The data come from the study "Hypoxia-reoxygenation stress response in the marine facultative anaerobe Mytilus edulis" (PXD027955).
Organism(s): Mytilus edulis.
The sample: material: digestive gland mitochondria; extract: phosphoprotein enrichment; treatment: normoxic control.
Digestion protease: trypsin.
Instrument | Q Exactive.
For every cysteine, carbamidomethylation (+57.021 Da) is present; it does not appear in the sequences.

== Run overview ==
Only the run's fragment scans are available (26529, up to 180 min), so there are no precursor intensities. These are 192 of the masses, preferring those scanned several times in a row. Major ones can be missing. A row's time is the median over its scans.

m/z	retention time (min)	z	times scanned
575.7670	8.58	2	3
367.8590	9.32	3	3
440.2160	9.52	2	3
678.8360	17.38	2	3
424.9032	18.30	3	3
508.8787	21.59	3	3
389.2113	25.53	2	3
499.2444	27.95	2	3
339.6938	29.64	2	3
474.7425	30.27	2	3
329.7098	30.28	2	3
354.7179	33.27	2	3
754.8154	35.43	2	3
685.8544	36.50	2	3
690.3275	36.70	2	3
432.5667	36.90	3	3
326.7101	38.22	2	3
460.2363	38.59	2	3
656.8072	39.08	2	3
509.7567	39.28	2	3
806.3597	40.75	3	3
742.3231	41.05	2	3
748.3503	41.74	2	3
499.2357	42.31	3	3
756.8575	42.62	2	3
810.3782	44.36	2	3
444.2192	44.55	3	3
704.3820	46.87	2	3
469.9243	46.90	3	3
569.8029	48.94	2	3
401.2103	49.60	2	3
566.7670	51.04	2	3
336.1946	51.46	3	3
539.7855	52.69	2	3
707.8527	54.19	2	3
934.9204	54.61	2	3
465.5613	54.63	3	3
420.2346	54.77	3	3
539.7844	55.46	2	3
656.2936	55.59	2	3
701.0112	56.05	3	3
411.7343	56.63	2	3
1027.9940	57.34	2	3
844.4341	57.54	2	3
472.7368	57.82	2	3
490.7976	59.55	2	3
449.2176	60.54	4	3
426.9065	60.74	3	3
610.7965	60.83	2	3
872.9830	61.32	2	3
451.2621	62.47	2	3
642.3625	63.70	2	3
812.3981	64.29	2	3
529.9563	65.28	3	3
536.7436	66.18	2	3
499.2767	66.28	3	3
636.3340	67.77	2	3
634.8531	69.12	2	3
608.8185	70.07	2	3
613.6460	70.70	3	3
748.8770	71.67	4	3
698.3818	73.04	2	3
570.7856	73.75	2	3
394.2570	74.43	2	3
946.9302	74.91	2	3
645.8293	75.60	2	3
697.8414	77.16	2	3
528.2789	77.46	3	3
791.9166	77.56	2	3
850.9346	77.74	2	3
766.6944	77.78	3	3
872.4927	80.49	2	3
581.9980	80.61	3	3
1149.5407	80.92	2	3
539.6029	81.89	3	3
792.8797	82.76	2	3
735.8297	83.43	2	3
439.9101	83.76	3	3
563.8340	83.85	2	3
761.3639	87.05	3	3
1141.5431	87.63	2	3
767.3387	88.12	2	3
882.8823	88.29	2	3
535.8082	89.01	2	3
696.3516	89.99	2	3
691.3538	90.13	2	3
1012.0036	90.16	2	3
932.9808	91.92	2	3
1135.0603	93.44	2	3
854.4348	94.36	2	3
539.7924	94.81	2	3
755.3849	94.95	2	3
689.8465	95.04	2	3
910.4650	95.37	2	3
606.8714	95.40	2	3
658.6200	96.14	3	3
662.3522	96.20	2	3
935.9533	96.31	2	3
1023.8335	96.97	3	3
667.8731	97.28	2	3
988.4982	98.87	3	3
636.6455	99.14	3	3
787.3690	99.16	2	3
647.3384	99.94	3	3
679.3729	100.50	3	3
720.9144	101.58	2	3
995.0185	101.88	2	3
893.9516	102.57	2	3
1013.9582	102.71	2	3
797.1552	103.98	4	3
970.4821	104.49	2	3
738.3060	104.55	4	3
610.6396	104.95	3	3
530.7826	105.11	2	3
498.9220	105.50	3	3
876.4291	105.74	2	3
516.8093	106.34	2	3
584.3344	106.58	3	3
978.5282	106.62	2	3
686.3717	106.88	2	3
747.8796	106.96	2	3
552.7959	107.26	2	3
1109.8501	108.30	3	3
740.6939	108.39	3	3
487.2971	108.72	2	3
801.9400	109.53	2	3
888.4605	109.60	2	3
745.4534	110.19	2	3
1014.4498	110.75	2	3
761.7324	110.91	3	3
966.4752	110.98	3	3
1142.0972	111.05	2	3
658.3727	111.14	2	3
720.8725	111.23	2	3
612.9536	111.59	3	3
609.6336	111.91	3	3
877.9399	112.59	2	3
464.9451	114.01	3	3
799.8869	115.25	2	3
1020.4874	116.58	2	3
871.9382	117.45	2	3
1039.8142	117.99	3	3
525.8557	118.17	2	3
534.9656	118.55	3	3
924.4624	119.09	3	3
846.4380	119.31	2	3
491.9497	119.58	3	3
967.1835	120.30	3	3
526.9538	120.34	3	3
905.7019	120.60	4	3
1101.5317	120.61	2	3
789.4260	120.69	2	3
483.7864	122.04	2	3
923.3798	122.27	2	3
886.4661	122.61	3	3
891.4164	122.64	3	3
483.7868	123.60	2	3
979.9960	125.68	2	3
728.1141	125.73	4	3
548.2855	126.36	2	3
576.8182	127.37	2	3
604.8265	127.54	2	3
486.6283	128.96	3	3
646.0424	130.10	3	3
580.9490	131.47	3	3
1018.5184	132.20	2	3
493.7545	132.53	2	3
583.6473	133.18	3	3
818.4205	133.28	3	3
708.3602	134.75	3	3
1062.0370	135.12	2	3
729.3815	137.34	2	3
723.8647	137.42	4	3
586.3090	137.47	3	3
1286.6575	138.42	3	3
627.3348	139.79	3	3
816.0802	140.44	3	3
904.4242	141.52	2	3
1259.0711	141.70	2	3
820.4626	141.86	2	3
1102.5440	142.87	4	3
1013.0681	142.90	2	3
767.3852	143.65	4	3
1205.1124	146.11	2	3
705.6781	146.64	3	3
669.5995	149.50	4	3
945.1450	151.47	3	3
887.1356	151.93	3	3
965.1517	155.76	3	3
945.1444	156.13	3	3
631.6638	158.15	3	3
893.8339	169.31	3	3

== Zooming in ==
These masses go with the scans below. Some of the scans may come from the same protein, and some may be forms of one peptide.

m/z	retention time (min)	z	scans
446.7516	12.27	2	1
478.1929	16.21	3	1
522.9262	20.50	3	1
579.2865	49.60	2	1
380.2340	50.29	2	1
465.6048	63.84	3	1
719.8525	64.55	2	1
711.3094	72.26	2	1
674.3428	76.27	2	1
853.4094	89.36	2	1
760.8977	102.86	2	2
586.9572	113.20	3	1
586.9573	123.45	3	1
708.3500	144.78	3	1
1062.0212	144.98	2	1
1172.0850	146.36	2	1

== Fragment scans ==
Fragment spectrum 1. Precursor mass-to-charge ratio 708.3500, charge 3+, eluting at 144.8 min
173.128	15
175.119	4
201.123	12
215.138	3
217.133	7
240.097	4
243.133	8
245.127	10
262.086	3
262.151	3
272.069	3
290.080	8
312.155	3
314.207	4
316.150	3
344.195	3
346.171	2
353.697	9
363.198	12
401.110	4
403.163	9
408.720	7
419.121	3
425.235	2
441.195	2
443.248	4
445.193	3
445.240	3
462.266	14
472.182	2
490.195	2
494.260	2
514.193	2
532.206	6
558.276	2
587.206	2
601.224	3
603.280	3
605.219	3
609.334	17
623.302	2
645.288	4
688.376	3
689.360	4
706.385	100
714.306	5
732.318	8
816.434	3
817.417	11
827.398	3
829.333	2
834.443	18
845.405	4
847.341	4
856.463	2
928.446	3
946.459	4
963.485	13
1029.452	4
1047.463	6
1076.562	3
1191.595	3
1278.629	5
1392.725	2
Possible identities:
1) SILECELSDLEQPFVTSR (prob. 99%)
Ions assigned:
a2+ 173.128
y1+ 175.119
b2+ 201.123
internal LE-CO 215.138
internal LE 243.133
y2-NH3+ 245.127
internal EC-CO 262.086
y2+ 262.151
internal EC-H2O 272.069
internal EC 290.080
b3+ 314.207
internal LSD 316.150
internal PFV 344.195
y3-NH3+ 346.171
y6++ 353.697
y3+ 363.198
internal ECE-H2O 401.110
internal LEC 403.163
y7-H2O++ 408.720
internal ECE 419.121
b4-H2O+ 425.235
b4+ 443.248
internal ELSD 445.193
y4-NH3+ 445.240
y4+ 462.266
internal CELS 490.195
internal LECE 532.206
b5+ 603.280
y5+ 609.334
y6-H2O+ 688.376
y6-NH3+ 689.360
y6+ 706.385
b6-H2O+ 714.306
b6+ 732.318
y7-H2O+ 816.434
y7-NH3+ 817.417
b7-H2O+ 827.398
y7+ 834.443
b7+ 845.405
y8-NH3+ 946.459
y8+ 963.485
b9-H2O+ 1029.452
b9+ 1047.463
y9+ 1076.562
y10+ 1191.595
y11+ 1278.629

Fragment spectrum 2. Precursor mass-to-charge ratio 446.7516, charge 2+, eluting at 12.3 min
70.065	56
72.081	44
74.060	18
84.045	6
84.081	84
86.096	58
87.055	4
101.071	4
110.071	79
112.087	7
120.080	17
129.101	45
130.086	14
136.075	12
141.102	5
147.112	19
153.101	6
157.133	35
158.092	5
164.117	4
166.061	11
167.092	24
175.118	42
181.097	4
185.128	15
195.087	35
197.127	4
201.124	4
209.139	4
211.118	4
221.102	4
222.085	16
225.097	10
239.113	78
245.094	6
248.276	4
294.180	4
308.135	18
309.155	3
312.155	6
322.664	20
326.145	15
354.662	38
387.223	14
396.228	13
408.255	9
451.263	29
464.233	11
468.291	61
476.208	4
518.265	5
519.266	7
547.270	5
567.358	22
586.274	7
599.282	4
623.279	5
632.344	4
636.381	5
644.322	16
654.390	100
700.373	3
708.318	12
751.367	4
Possible identities:
1) THSVPPVR (prob. 99%)
Ions assigned:
Imm-P 70.065
Imm-V 72.081
a1+ 74.060
Imm-H 110.071
Imm-R-NH3 112.087
y1-NH3+ 158.092
y1+ 175.118
internal VP 197.127
a2+ 211.118
b2-H2O+ 221.102
internal HS 225.097
b2+ 239.113
internal VPP 294.180
b3-H2O+ 308.135
b3+ 326.145
y7-H2O++ 387.223
y7++ 396.228
y4-NH3+ 451.263
y4+ 468.291
y5+ 567.358
y6-H2O+ 636.381
y6+ 654.390
b7-H2O+ 700.373

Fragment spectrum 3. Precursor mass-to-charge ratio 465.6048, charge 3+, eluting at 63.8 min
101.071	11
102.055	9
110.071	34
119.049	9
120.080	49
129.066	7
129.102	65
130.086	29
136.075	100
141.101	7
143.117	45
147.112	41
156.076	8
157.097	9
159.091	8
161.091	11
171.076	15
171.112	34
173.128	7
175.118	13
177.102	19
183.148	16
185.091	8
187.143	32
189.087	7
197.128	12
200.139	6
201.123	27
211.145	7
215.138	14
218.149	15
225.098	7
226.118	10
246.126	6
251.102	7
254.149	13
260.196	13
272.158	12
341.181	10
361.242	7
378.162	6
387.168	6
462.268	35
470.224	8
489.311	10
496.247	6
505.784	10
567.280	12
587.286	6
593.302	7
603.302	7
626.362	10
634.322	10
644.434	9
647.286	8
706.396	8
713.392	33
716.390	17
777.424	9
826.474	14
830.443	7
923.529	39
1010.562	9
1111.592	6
Possible identities:
1) IGLTSPLSHSALAK (prob. 98%)
Ions assigned:
Imm-H 110.071
y1-H2O+ 129.102
y1-NH3+ 130.086
a2+ 143.117
y1+ 147.112
b2+ 171.112
y2-H2O+ 200.139
y2-NH3+ 201.123
y2+ 218.149
internal GLT-H2O 254.149
internal GLT 272.158
y9++ 462.268
y10++ 505.784
internal PLSHSA 593.302
y6+ 626.362
y7+ 713.392
y8+ 826.474
y9+ 923.529
y10+ 1010.562

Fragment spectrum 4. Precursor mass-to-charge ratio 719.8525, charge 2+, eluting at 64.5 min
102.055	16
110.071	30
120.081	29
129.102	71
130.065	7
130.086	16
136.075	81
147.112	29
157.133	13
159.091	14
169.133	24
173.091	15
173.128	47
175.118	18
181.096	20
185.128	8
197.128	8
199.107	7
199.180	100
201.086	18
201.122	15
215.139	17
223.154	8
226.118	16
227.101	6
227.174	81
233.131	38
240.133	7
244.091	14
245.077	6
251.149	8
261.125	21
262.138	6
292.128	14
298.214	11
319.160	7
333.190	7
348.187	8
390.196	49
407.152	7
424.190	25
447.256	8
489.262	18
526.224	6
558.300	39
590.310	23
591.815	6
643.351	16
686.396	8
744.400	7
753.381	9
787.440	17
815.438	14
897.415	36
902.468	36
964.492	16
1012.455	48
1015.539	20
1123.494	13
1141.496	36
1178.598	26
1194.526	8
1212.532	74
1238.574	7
Possible identities:
1) ILAEDGSYTVAGDK (prob. 90%)
Ions assigned:
Imm-E 102.055
y1-H2O+ 129.102
y1-NH3+ 130.086
Imm-Y 136.075
y1+ 147.112
internal LA-CO 157.133
internal AE-CO 173.091
internal TV-CO 173.128
internal LA 185.128
a2+ 199.180
internal AE 201.086
internal TV 201.122
b2+ 227.174
internal AGD 244.091
internal ED 245.077
y2+ 262.138
b3+ 298.214
y3+ 319.160
y4+ 390.196
y5+ 489.262
y6+ 590.310
y7+ 753.381
y10+ 1012.455
y11-H2O+ 1123.494
y11+ 1141.496
y12-H2O+ 1194.526
y12+ 1212.532

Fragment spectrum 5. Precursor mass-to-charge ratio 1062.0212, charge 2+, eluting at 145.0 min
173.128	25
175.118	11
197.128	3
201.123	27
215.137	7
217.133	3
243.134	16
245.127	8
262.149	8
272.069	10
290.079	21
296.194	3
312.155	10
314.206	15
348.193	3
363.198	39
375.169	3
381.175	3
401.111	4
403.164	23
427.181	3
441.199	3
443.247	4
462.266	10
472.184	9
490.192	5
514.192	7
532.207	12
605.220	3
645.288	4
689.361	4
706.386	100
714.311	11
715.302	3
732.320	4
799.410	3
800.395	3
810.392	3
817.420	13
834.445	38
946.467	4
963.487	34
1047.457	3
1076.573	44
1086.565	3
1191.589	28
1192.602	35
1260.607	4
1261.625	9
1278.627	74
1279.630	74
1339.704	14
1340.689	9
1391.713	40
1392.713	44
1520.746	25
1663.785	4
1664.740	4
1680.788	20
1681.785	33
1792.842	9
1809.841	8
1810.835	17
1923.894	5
Same neutral mass as scan 1, in a different charge state and at about the same time. Recurring here: that scan's y3+, y4+, y6+, y7+, y8+, y9+, y10+ and y11+.
Possible identities:
1) SILECELSDLEQPFVTSR (prob. 99%)
Ions assigned:
a2+ 173.128
y1+ 175.118
b2+ 201.123
internal LE-CO 215.137
internal PF-CO 217.133
internal LE 243.134
internal PF 245.127
y2+ 262.149
internal EC-H2O 272.069
internal EC 290.079
b3-H2O+ 296.194
b3+ 314.206
internal FVT 348.193
y3+ 363.198
internal LEC 403.164
b4+ 443.247
y4+ 462.266
internal CELS 490.192
internal LECE 532.207
y6-NH3+ 689.361
y6+ 706.386
b6-H2O+ 714.311
b6+ 732.320
y7-NH3+ 817.420
y7+ 834.445
y8-NH3+ 946.467
y8+ 963.487
b9+ 1047.457
y9+ 1076.573
y10+ 1191.589
y10+ isotope 1192.602
y11-H2O+ 1260.607
y11+ 1278.627
y11+ isotope 1279.630
y12+ 1391.713
y12+ isotope 1392.713
y13+ 1520.746
y14+ 1680.788
y14+ isotope 1681.785
y15+ 1809.841
y15+ isotope 1810.835

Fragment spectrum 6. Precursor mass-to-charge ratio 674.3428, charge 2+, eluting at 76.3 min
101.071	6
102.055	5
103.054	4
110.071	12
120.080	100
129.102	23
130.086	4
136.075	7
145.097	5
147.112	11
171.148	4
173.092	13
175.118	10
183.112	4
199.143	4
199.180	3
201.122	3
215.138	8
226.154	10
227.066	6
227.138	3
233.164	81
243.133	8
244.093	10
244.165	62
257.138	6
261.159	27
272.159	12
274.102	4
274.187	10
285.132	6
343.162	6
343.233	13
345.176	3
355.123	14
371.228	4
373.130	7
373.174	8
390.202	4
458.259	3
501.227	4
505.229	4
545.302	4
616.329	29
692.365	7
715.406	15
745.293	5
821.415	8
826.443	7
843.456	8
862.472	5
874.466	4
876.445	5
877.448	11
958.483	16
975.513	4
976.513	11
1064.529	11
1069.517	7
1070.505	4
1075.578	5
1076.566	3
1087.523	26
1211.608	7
Possible identities:
1) FLEDQVGTDVPK (prob. 99%)
Ions assigned:
Imm-Q 101.071
Imm-E 102.055
Imm-F 120.080
y1-H2O+ 129.102
y1-NH3+ 130.086
y1+ 147.112
internal LE-CO 215.138
y2-H2O+ 226.154
y2-NH3+ 227.138
a2+ 233.164
internal LE 243.133
internal DQ 244.093
y2+ 244.165
b2+ 261.159
internal GTD 274.102
internal DQV 343.162
y3+ 343.233
b3+ 390.202
y4+ 458.259
b4+ 505.229
y6+ 616.329
y8+ 843.456
y9+ 958.483
y10-H2O+ 1069.517
y10-NH3+ 1070.505
y10+ 1087.523

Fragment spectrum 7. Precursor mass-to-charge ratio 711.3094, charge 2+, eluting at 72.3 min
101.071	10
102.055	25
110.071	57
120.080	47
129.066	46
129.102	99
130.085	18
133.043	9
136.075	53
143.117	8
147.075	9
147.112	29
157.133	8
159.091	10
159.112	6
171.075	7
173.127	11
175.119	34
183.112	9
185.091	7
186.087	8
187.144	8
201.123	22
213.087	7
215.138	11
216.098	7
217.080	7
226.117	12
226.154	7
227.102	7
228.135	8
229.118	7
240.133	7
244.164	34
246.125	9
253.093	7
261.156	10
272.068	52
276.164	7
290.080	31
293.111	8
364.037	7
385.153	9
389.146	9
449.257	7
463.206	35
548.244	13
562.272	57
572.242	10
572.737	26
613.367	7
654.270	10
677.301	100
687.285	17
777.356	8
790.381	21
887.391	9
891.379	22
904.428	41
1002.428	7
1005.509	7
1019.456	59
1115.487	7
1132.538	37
Possible identities:
1) ECLDNIDVCAGR (prob. 99%)
Ions assigned:
a1+ 102.055
Imm-C(cam) 133.043
y1+ 175.119
b2-H2O+ 272.068
b2+ 290.080
b3-H2O+ 385.153
internal CLD 389.146
y4+ 463.206
y5+ 562.272
y6+ 677.301
y7+ 790.381
y8+ 904.428
y9-NH3+ 1002.428
y9+ 1019.456
y10+ 1132.538

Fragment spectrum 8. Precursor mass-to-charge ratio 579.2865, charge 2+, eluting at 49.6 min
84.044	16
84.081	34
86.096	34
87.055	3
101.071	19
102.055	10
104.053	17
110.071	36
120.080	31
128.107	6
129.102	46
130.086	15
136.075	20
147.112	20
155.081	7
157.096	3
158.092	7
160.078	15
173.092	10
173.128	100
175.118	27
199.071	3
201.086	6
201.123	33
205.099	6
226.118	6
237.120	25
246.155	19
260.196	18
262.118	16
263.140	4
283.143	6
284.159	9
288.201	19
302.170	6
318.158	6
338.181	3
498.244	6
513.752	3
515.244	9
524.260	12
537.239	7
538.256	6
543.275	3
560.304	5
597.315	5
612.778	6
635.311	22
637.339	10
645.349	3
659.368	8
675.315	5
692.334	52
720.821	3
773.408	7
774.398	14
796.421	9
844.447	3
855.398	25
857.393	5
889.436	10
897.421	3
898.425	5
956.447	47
Possible identities:
1) TVTYGPYEAR isolated at M+1 (prob. 90%)
Ions assigned:
Imm-E-H2O 84.044
Imm-E 102.055
Imm-Y 136.075
internal GP 155.081
y1-NH3+ 158.092
internal EA-CO 173.092
a2+ 173.128
y1+ 175.118
internal EA 201.086
b2+ 201.123
y2+ 246.155
b3-H2O+ 284.159
b3+ 302.170
y5++ 318.158
y4+ 538.256
y5+ 635.311
y6-NH3+ 675.315
y6+ 692.334
y7+ 855.398
y8+ 956.447

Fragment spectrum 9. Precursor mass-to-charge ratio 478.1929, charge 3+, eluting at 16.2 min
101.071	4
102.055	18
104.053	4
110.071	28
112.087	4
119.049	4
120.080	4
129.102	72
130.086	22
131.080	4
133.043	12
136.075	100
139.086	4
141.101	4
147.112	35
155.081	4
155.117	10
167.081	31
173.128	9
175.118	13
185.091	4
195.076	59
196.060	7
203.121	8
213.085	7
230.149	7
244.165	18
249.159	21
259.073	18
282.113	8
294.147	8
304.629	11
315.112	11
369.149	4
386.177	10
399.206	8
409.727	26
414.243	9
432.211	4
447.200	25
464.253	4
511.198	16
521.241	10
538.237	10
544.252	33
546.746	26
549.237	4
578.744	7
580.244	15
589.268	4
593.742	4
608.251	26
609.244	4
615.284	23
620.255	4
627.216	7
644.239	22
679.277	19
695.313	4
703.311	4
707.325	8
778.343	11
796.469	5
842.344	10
Possible identities:
1) EM(ox)NDRYPGCM(ox)K (prob. 99%)
Ions assigned:
a1+ 102.055
Imm-M 104.053
Imm-R-NH3 112.087
y1-H2O+ 129.102
y1-NH3+ 130.086
Imm-C(cam) 133.043
Imm-Y 136.075
y1+ 147.112
b2-CH4SO+ 213.085
y2-CH4SO+ 230.149
b2-H2O+ 259.073
y2+ 294.147
y5++ 304.629
internal PGC 315.112
internal NDR 386.177
y4-CH4SO+ 447.200
y4+ 511.198
y5-CH4SO+ 544.252
y9-CH4SO++ 546.746
internal NDRY 549.237
y9++ 578.744
y5+ 608.251
b5-H2O+ 644.239

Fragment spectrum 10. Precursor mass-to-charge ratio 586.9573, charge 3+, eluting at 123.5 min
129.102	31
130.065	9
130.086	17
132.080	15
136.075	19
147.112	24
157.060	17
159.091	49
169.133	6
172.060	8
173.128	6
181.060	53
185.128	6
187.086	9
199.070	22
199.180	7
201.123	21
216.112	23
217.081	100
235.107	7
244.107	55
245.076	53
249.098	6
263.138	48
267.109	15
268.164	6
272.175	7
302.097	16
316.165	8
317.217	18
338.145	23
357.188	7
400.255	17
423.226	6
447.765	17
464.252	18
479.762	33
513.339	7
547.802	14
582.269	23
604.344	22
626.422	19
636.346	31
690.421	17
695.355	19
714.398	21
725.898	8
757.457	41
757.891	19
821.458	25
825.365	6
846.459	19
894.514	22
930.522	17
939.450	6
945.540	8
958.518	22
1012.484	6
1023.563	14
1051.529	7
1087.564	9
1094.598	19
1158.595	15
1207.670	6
Possible identities:
1) DEGWLAEHMLIM(ox)GLK (prob. 99%)
Ions assigned:
y1-H2O+ 129.102
y1-NH3+ 130.086
y1+ 147.112
Imm-W 159.091
a2+ 217.081
b2+ 245.076
b3+ 302.097
y3+ 317.217
internal AEH 338.145
internal GWL 357.188
y4-CH4SO+ 400.255
y8-CH4SO++ 447.765
y4+ 464.252
y8++ 479.762
y5-CH4SO+ 513.339
y11-CH4SO++ 604.344
y6-CH4SO+ 626.422
y11++ 636.346
y6+ 690.421
y13-CH4SO++ 725.898
y7-CH4SO+ 757.457
y13++ 757.891
y7+ 821.458
y8-CH4SO+ 894.514
y8+ 958.518
y9-CH4SO+ 1023.563
y9+ 1087.564
y10-CH4SO+ 1094.598
y10+ 1158.595

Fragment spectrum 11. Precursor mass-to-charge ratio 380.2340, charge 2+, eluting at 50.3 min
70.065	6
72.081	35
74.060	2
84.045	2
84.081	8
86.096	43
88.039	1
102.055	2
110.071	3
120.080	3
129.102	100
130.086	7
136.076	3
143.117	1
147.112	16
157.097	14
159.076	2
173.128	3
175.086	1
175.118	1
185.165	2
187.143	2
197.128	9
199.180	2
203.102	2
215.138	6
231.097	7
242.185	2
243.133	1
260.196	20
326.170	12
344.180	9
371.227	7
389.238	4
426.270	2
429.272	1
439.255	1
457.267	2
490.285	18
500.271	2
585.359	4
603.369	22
Possible identities:
1) GVLTELK (prob. 99%)
Ions assigned:
Imm-V 72.081
Imm-T 74.060
Imm-E-H2O 84.045
Imm-K-NH3 84.081
Imm-L/I 86.096
Imm-E 102.055
a2+ 129.102
y1-NH3+ 130.086
y1+ 147.112
b2+ 157.097
internal LT-CO 187.143
internal LT-H2O 197.128
internal TE-CO 203.102
internal LT 215.138
internal TE 231.097
a3+ 242.185
internal EL 243.133
y2+ 260.196
internal LTE-H2O 326.170
internal LTE 344.180
b4+ 371.227
y3+ 389.238
internal LTEL 457.267
y4+ 490.285
b5+ 500.271
y5-H2O+ 585.359
y5+ 603.369

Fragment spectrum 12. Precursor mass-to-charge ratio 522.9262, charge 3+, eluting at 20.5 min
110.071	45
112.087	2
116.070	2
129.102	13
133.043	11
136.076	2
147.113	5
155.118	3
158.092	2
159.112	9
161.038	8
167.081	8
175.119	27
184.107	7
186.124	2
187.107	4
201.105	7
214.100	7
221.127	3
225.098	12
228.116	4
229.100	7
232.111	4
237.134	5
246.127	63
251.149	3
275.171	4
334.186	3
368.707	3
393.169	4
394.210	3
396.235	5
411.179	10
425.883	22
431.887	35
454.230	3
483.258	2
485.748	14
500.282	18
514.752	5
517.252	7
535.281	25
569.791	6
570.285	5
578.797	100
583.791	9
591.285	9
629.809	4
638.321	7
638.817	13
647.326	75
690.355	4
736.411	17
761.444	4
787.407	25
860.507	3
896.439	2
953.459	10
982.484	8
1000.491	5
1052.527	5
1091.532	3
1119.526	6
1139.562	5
Possible identities:
1) CIHSVGCPRPVER (prob. 99%)
Ions assigned:
Imm-H 110.071
Imm-R-NH3 112.087
a1+ 133.043
y1-NH3+ 158.092
internal SV-CO 159.112
y1+ 175.119
internal SV 187.107
internal HS 225.098
a2+ 246.127
internal IH 251.149
y6-NH3++ 368.707
b3-H2O+ 393.169
b3+ 411.179
y11+++ 431.887
y4-NH3+ 483.258
y8++ 485.748
y4+ 500.282
parent-NH3+++ 517.252
y9++ 535.281
y10-H2O++ 569.791
y10-NH3++ 570.285
y10++ 578.797
y11-H2O++ 638.321
y11-NH3++ 638.817
y11++ 647.326
y6-NH3+ 736.411
y7-NH3+ 896.439
y8-NH3+ 953.459
y9-NH3+ 1052.527
y10-NH3+ 1139.562
Apparently also in the isolation window: QMPVHYGSK/2 at m/z 523.76, with y1+ 147.113, y4+ 454.230, y5+ 591.285, y6+ 690.355, y7+ 787.407

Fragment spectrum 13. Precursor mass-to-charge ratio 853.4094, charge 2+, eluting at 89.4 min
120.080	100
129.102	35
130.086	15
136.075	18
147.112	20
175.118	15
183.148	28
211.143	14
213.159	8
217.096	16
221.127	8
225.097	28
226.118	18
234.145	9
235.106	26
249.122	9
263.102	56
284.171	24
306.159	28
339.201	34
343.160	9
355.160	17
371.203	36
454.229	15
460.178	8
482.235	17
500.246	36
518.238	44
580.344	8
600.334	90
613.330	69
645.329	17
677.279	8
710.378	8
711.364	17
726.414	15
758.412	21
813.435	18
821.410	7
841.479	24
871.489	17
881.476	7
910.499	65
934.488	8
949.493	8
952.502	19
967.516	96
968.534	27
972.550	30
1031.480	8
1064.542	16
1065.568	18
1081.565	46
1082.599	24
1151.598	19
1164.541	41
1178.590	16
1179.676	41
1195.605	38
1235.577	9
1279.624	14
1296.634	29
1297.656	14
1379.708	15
Possible identities:
1) FDFTNNGPSILESHK (prob. 99%)
Ions assigned:
Imm-F 120.080
y1-H2O+ 129.102
y1-NH3+ 130.086
y1+ 147.112
internal FT-CO 221.127
internal SH 225.097
a2+ 235.106
internal FT 249.122
b2+ 263.102
y2+ 284.171
y3+ 371.203
y4-H2O+ 482.235
y4+ 500.246
y5+ 613.330
y6+ 726.414
y7+ 813.435
y8+ 910.499
y9+ 967.516
y10-NH3+ 1064.542
y10+ 1081.565
y11-NH3+ 1178.590
y11+ 1195.605
y12-NH3+ 1279.624

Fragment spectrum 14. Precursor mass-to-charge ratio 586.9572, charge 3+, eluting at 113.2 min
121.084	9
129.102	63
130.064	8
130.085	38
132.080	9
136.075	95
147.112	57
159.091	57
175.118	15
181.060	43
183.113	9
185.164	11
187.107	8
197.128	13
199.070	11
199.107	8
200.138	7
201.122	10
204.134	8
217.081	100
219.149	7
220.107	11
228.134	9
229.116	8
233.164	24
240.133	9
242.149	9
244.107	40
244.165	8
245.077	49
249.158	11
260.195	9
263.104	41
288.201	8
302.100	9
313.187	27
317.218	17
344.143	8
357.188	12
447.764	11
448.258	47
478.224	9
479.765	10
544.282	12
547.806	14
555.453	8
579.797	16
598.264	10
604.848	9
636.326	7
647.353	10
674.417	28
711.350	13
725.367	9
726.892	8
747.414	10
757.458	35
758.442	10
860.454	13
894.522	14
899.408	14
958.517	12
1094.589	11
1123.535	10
Same precursor as scan 10, but 10 min earlier. A modification may sit on another residue here, which would move the fragments between the two sites. Recurring here: that scan's b2+, b3+, y1+, y3+, y8+ and y8++.
Possible identities:
1) DEGWLAEHM(ox)LIMGLK (prob. 99%)
Ions assigned:
y1-H2O+ 129.102
y1-NH3+ 130.085
y1+ 147.112
Imm-W 159.091
a2+ 217.081
b2+ 245.077
y2+ 260.195
b3+ 302.100
y3+ 317.218
internal GWL 357.188
y8-CH4SO++ 447.764
y4+ 448.258
y8++ 479.765
y9++ 544.282
y10-CH4SO++ 547.806
y10++ 579.797
y6+ 674.417
y7-CH4SO+ 757.458
y8-CH4SO+ 894.522
y8+ 958.517

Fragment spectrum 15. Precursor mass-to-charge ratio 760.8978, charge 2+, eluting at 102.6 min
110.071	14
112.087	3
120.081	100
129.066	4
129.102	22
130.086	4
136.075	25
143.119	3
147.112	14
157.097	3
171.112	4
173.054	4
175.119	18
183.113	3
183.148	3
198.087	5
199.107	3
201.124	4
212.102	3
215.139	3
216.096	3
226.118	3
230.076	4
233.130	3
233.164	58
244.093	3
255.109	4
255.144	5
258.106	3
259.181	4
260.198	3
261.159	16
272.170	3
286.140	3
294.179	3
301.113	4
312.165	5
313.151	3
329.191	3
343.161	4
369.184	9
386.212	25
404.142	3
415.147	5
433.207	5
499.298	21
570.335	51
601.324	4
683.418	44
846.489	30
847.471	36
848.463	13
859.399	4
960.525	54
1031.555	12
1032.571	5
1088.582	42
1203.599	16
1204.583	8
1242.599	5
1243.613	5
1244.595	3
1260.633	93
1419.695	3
Possible identities:
1) FLGDGANYIALGGPR (prob. 99%)
Ions assigned:
Imm-R-NH3 112.087
Imm-F 120.081
internal GA 129.066
Imm-Y 136.075
internal LG-CO 143.119
internal LG 171.112
internal GD 173.054
y1+ 175.119
internal GGP 212.102
internal GDG 230.076
a2+ 233.164
internal DGA 244.093
y2-NH3+ 255.144
b2+ 261.159
y2+ 272.170
internal LGD 286.140
internal GDGA 301.113
y3-NH3+ 312.165
y3+ 329.191
internal LGDG 343.161
y4-NH3+ 369.184
y4+ 386.212
b4+ 433.207
y5+ 499.298
y6+ 570.335
y7+ 683.418
y8+ 846.489
y9+ 960.525
y10+ 1031.555
y11+ 1088.582
y12+ 1203.599
y13-NH3+ 1243.613
y13+ 1260.633

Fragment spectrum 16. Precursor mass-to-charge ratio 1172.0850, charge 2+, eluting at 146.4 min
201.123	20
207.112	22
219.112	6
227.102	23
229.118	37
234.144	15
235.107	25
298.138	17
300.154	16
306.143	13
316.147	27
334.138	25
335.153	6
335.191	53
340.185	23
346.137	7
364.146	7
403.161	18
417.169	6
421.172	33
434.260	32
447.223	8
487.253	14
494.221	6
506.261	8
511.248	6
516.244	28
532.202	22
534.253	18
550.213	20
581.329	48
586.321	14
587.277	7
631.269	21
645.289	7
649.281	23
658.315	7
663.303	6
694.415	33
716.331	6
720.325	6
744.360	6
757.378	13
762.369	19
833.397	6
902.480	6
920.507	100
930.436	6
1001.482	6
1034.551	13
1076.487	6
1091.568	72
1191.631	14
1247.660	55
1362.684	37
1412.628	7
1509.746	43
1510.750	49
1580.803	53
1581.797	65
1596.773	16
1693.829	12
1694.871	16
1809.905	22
Possible identities:
1) VESFADIAFDGVGNPELFVTSK isolated at M+1 (prob. 99%)
Ions assigned:
a2+ 201.123
internal SF-CO 207.112
internal FA 219.112
internal PE 227.102
b2+ 229.118
y2+ 234.144
internal SF 235.107
b3-H2O+ 298.138
internal ADI 300.154
internal SFA 306.143
b3+ 316.147
internal FAD 334.138
y3+ 335.191
internal PEL 340.185
internal SFAD 421.172
y4+ 434.260
internal FADI 447.223
internal PELF 487.253
a5+ 506.261
b5-H2O+ 516.244
b5+ 534.253
y5+ 581.329
internal PELFV 586.321
b6-H2O+ 631.269
b6+ 649.281
y6+ 694.415
b7-H2O+ 744.360
b7+ 762.369
b8+ 833.397
y8+ 920.507
y9+ 1034.551
y10+ 1091.568
y12+ 1247.660
y13+ 1362.684
y14+ 1509.746
y14+ isotope 1510.750
y15+ 1580.803
y15+ isotope 1581.797

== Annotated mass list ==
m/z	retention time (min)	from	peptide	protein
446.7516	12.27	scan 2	THSVPPVR	Uncharacterized protein (A0A8S3PP26)
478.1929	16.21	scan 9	EM(ox)NDRYPGCM(ox)K	phosphoenolpyruvate carboxykinase (GTP) (A0A8S3UYT5)
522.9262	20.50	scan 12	CIHSVGCPRPVER	phosphoenolpyruvate carboxykinase (GTP) (A0A8S3UYT5)
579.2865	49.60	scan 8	TVTYGPYEAR isolated at M+1	Dolichyl-diphosphooligosaccharide--protein glycosyltransferase subunit 1 (A0A8S3R481)
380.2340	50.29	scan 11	GVLTELK	phosphoenolpyruvate carboxykinase (GTP) (A0A8S3UYT5)
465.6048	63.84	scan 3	IGLTSPLSHSALAK	Uncharacterized protein (A0A8S3PP26)
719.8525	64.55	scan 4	ILAEDGSYTVAGDK	Uncharacterized protein (A0A8S3PP26)
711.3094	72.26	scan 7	ECLDNIDVCAGR	VWFA domain-containing protein (A0A8S3UWG0)
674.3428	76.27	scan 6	FLEDQVGTDVPK	a variant or close relative of phosphoenolpyruvate carboxykinase (GTP) (A0A8S3UYT5)
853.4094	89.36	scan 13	FDFTNNGPSILESHK	Uncharacterized protein (A0A8S3PP26)
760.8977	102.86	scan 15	FLGDGANYIALGGPR	Uncharacterized protein (A0A8S3PP26)
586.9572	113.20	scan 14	DEGWLAEHM(ox)LIMGLK	phosphoenolpyruvate carboxykinase (GTP) (A0A8S3UYT5)
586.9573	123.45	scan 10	DEGWLAEHMLIM(ox)GLK	phosphoenolpyruvate carboxykinase (GTP) (A0A8S3UYT5)
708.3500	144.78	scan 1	SILECELSDLEQPFVTSR	Uncharacterized protein (A0A8S3PP26)
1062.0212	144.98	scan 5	SILECELSDLEQPFVTSR	Uncharacterized protein (A0A8S3PP26)
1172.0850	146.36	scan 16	VESFADIAFDGVGNPELFVTSK isolated at M+1	Uncharacterized protein (A0A8S3PP26)

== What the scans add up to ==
- Scans 1, 2, 3, 4, 5, 13, 15 and 16: 7 peptides of Uncharacterized protein (MEDL_39, A0A8S3PP26). These scans cover residues 78-92, 362-375, 524-531, 542-559, 605-626, 636-650 and 788-801 of its 898 residues.
- Scans 6, 9, 10, 11, 12 and 14: 5 peptides of phosphoenolpyruvate carboxykinase (GTP) (MEDL_62370, A0A8S3UYT5) or of its close relatives.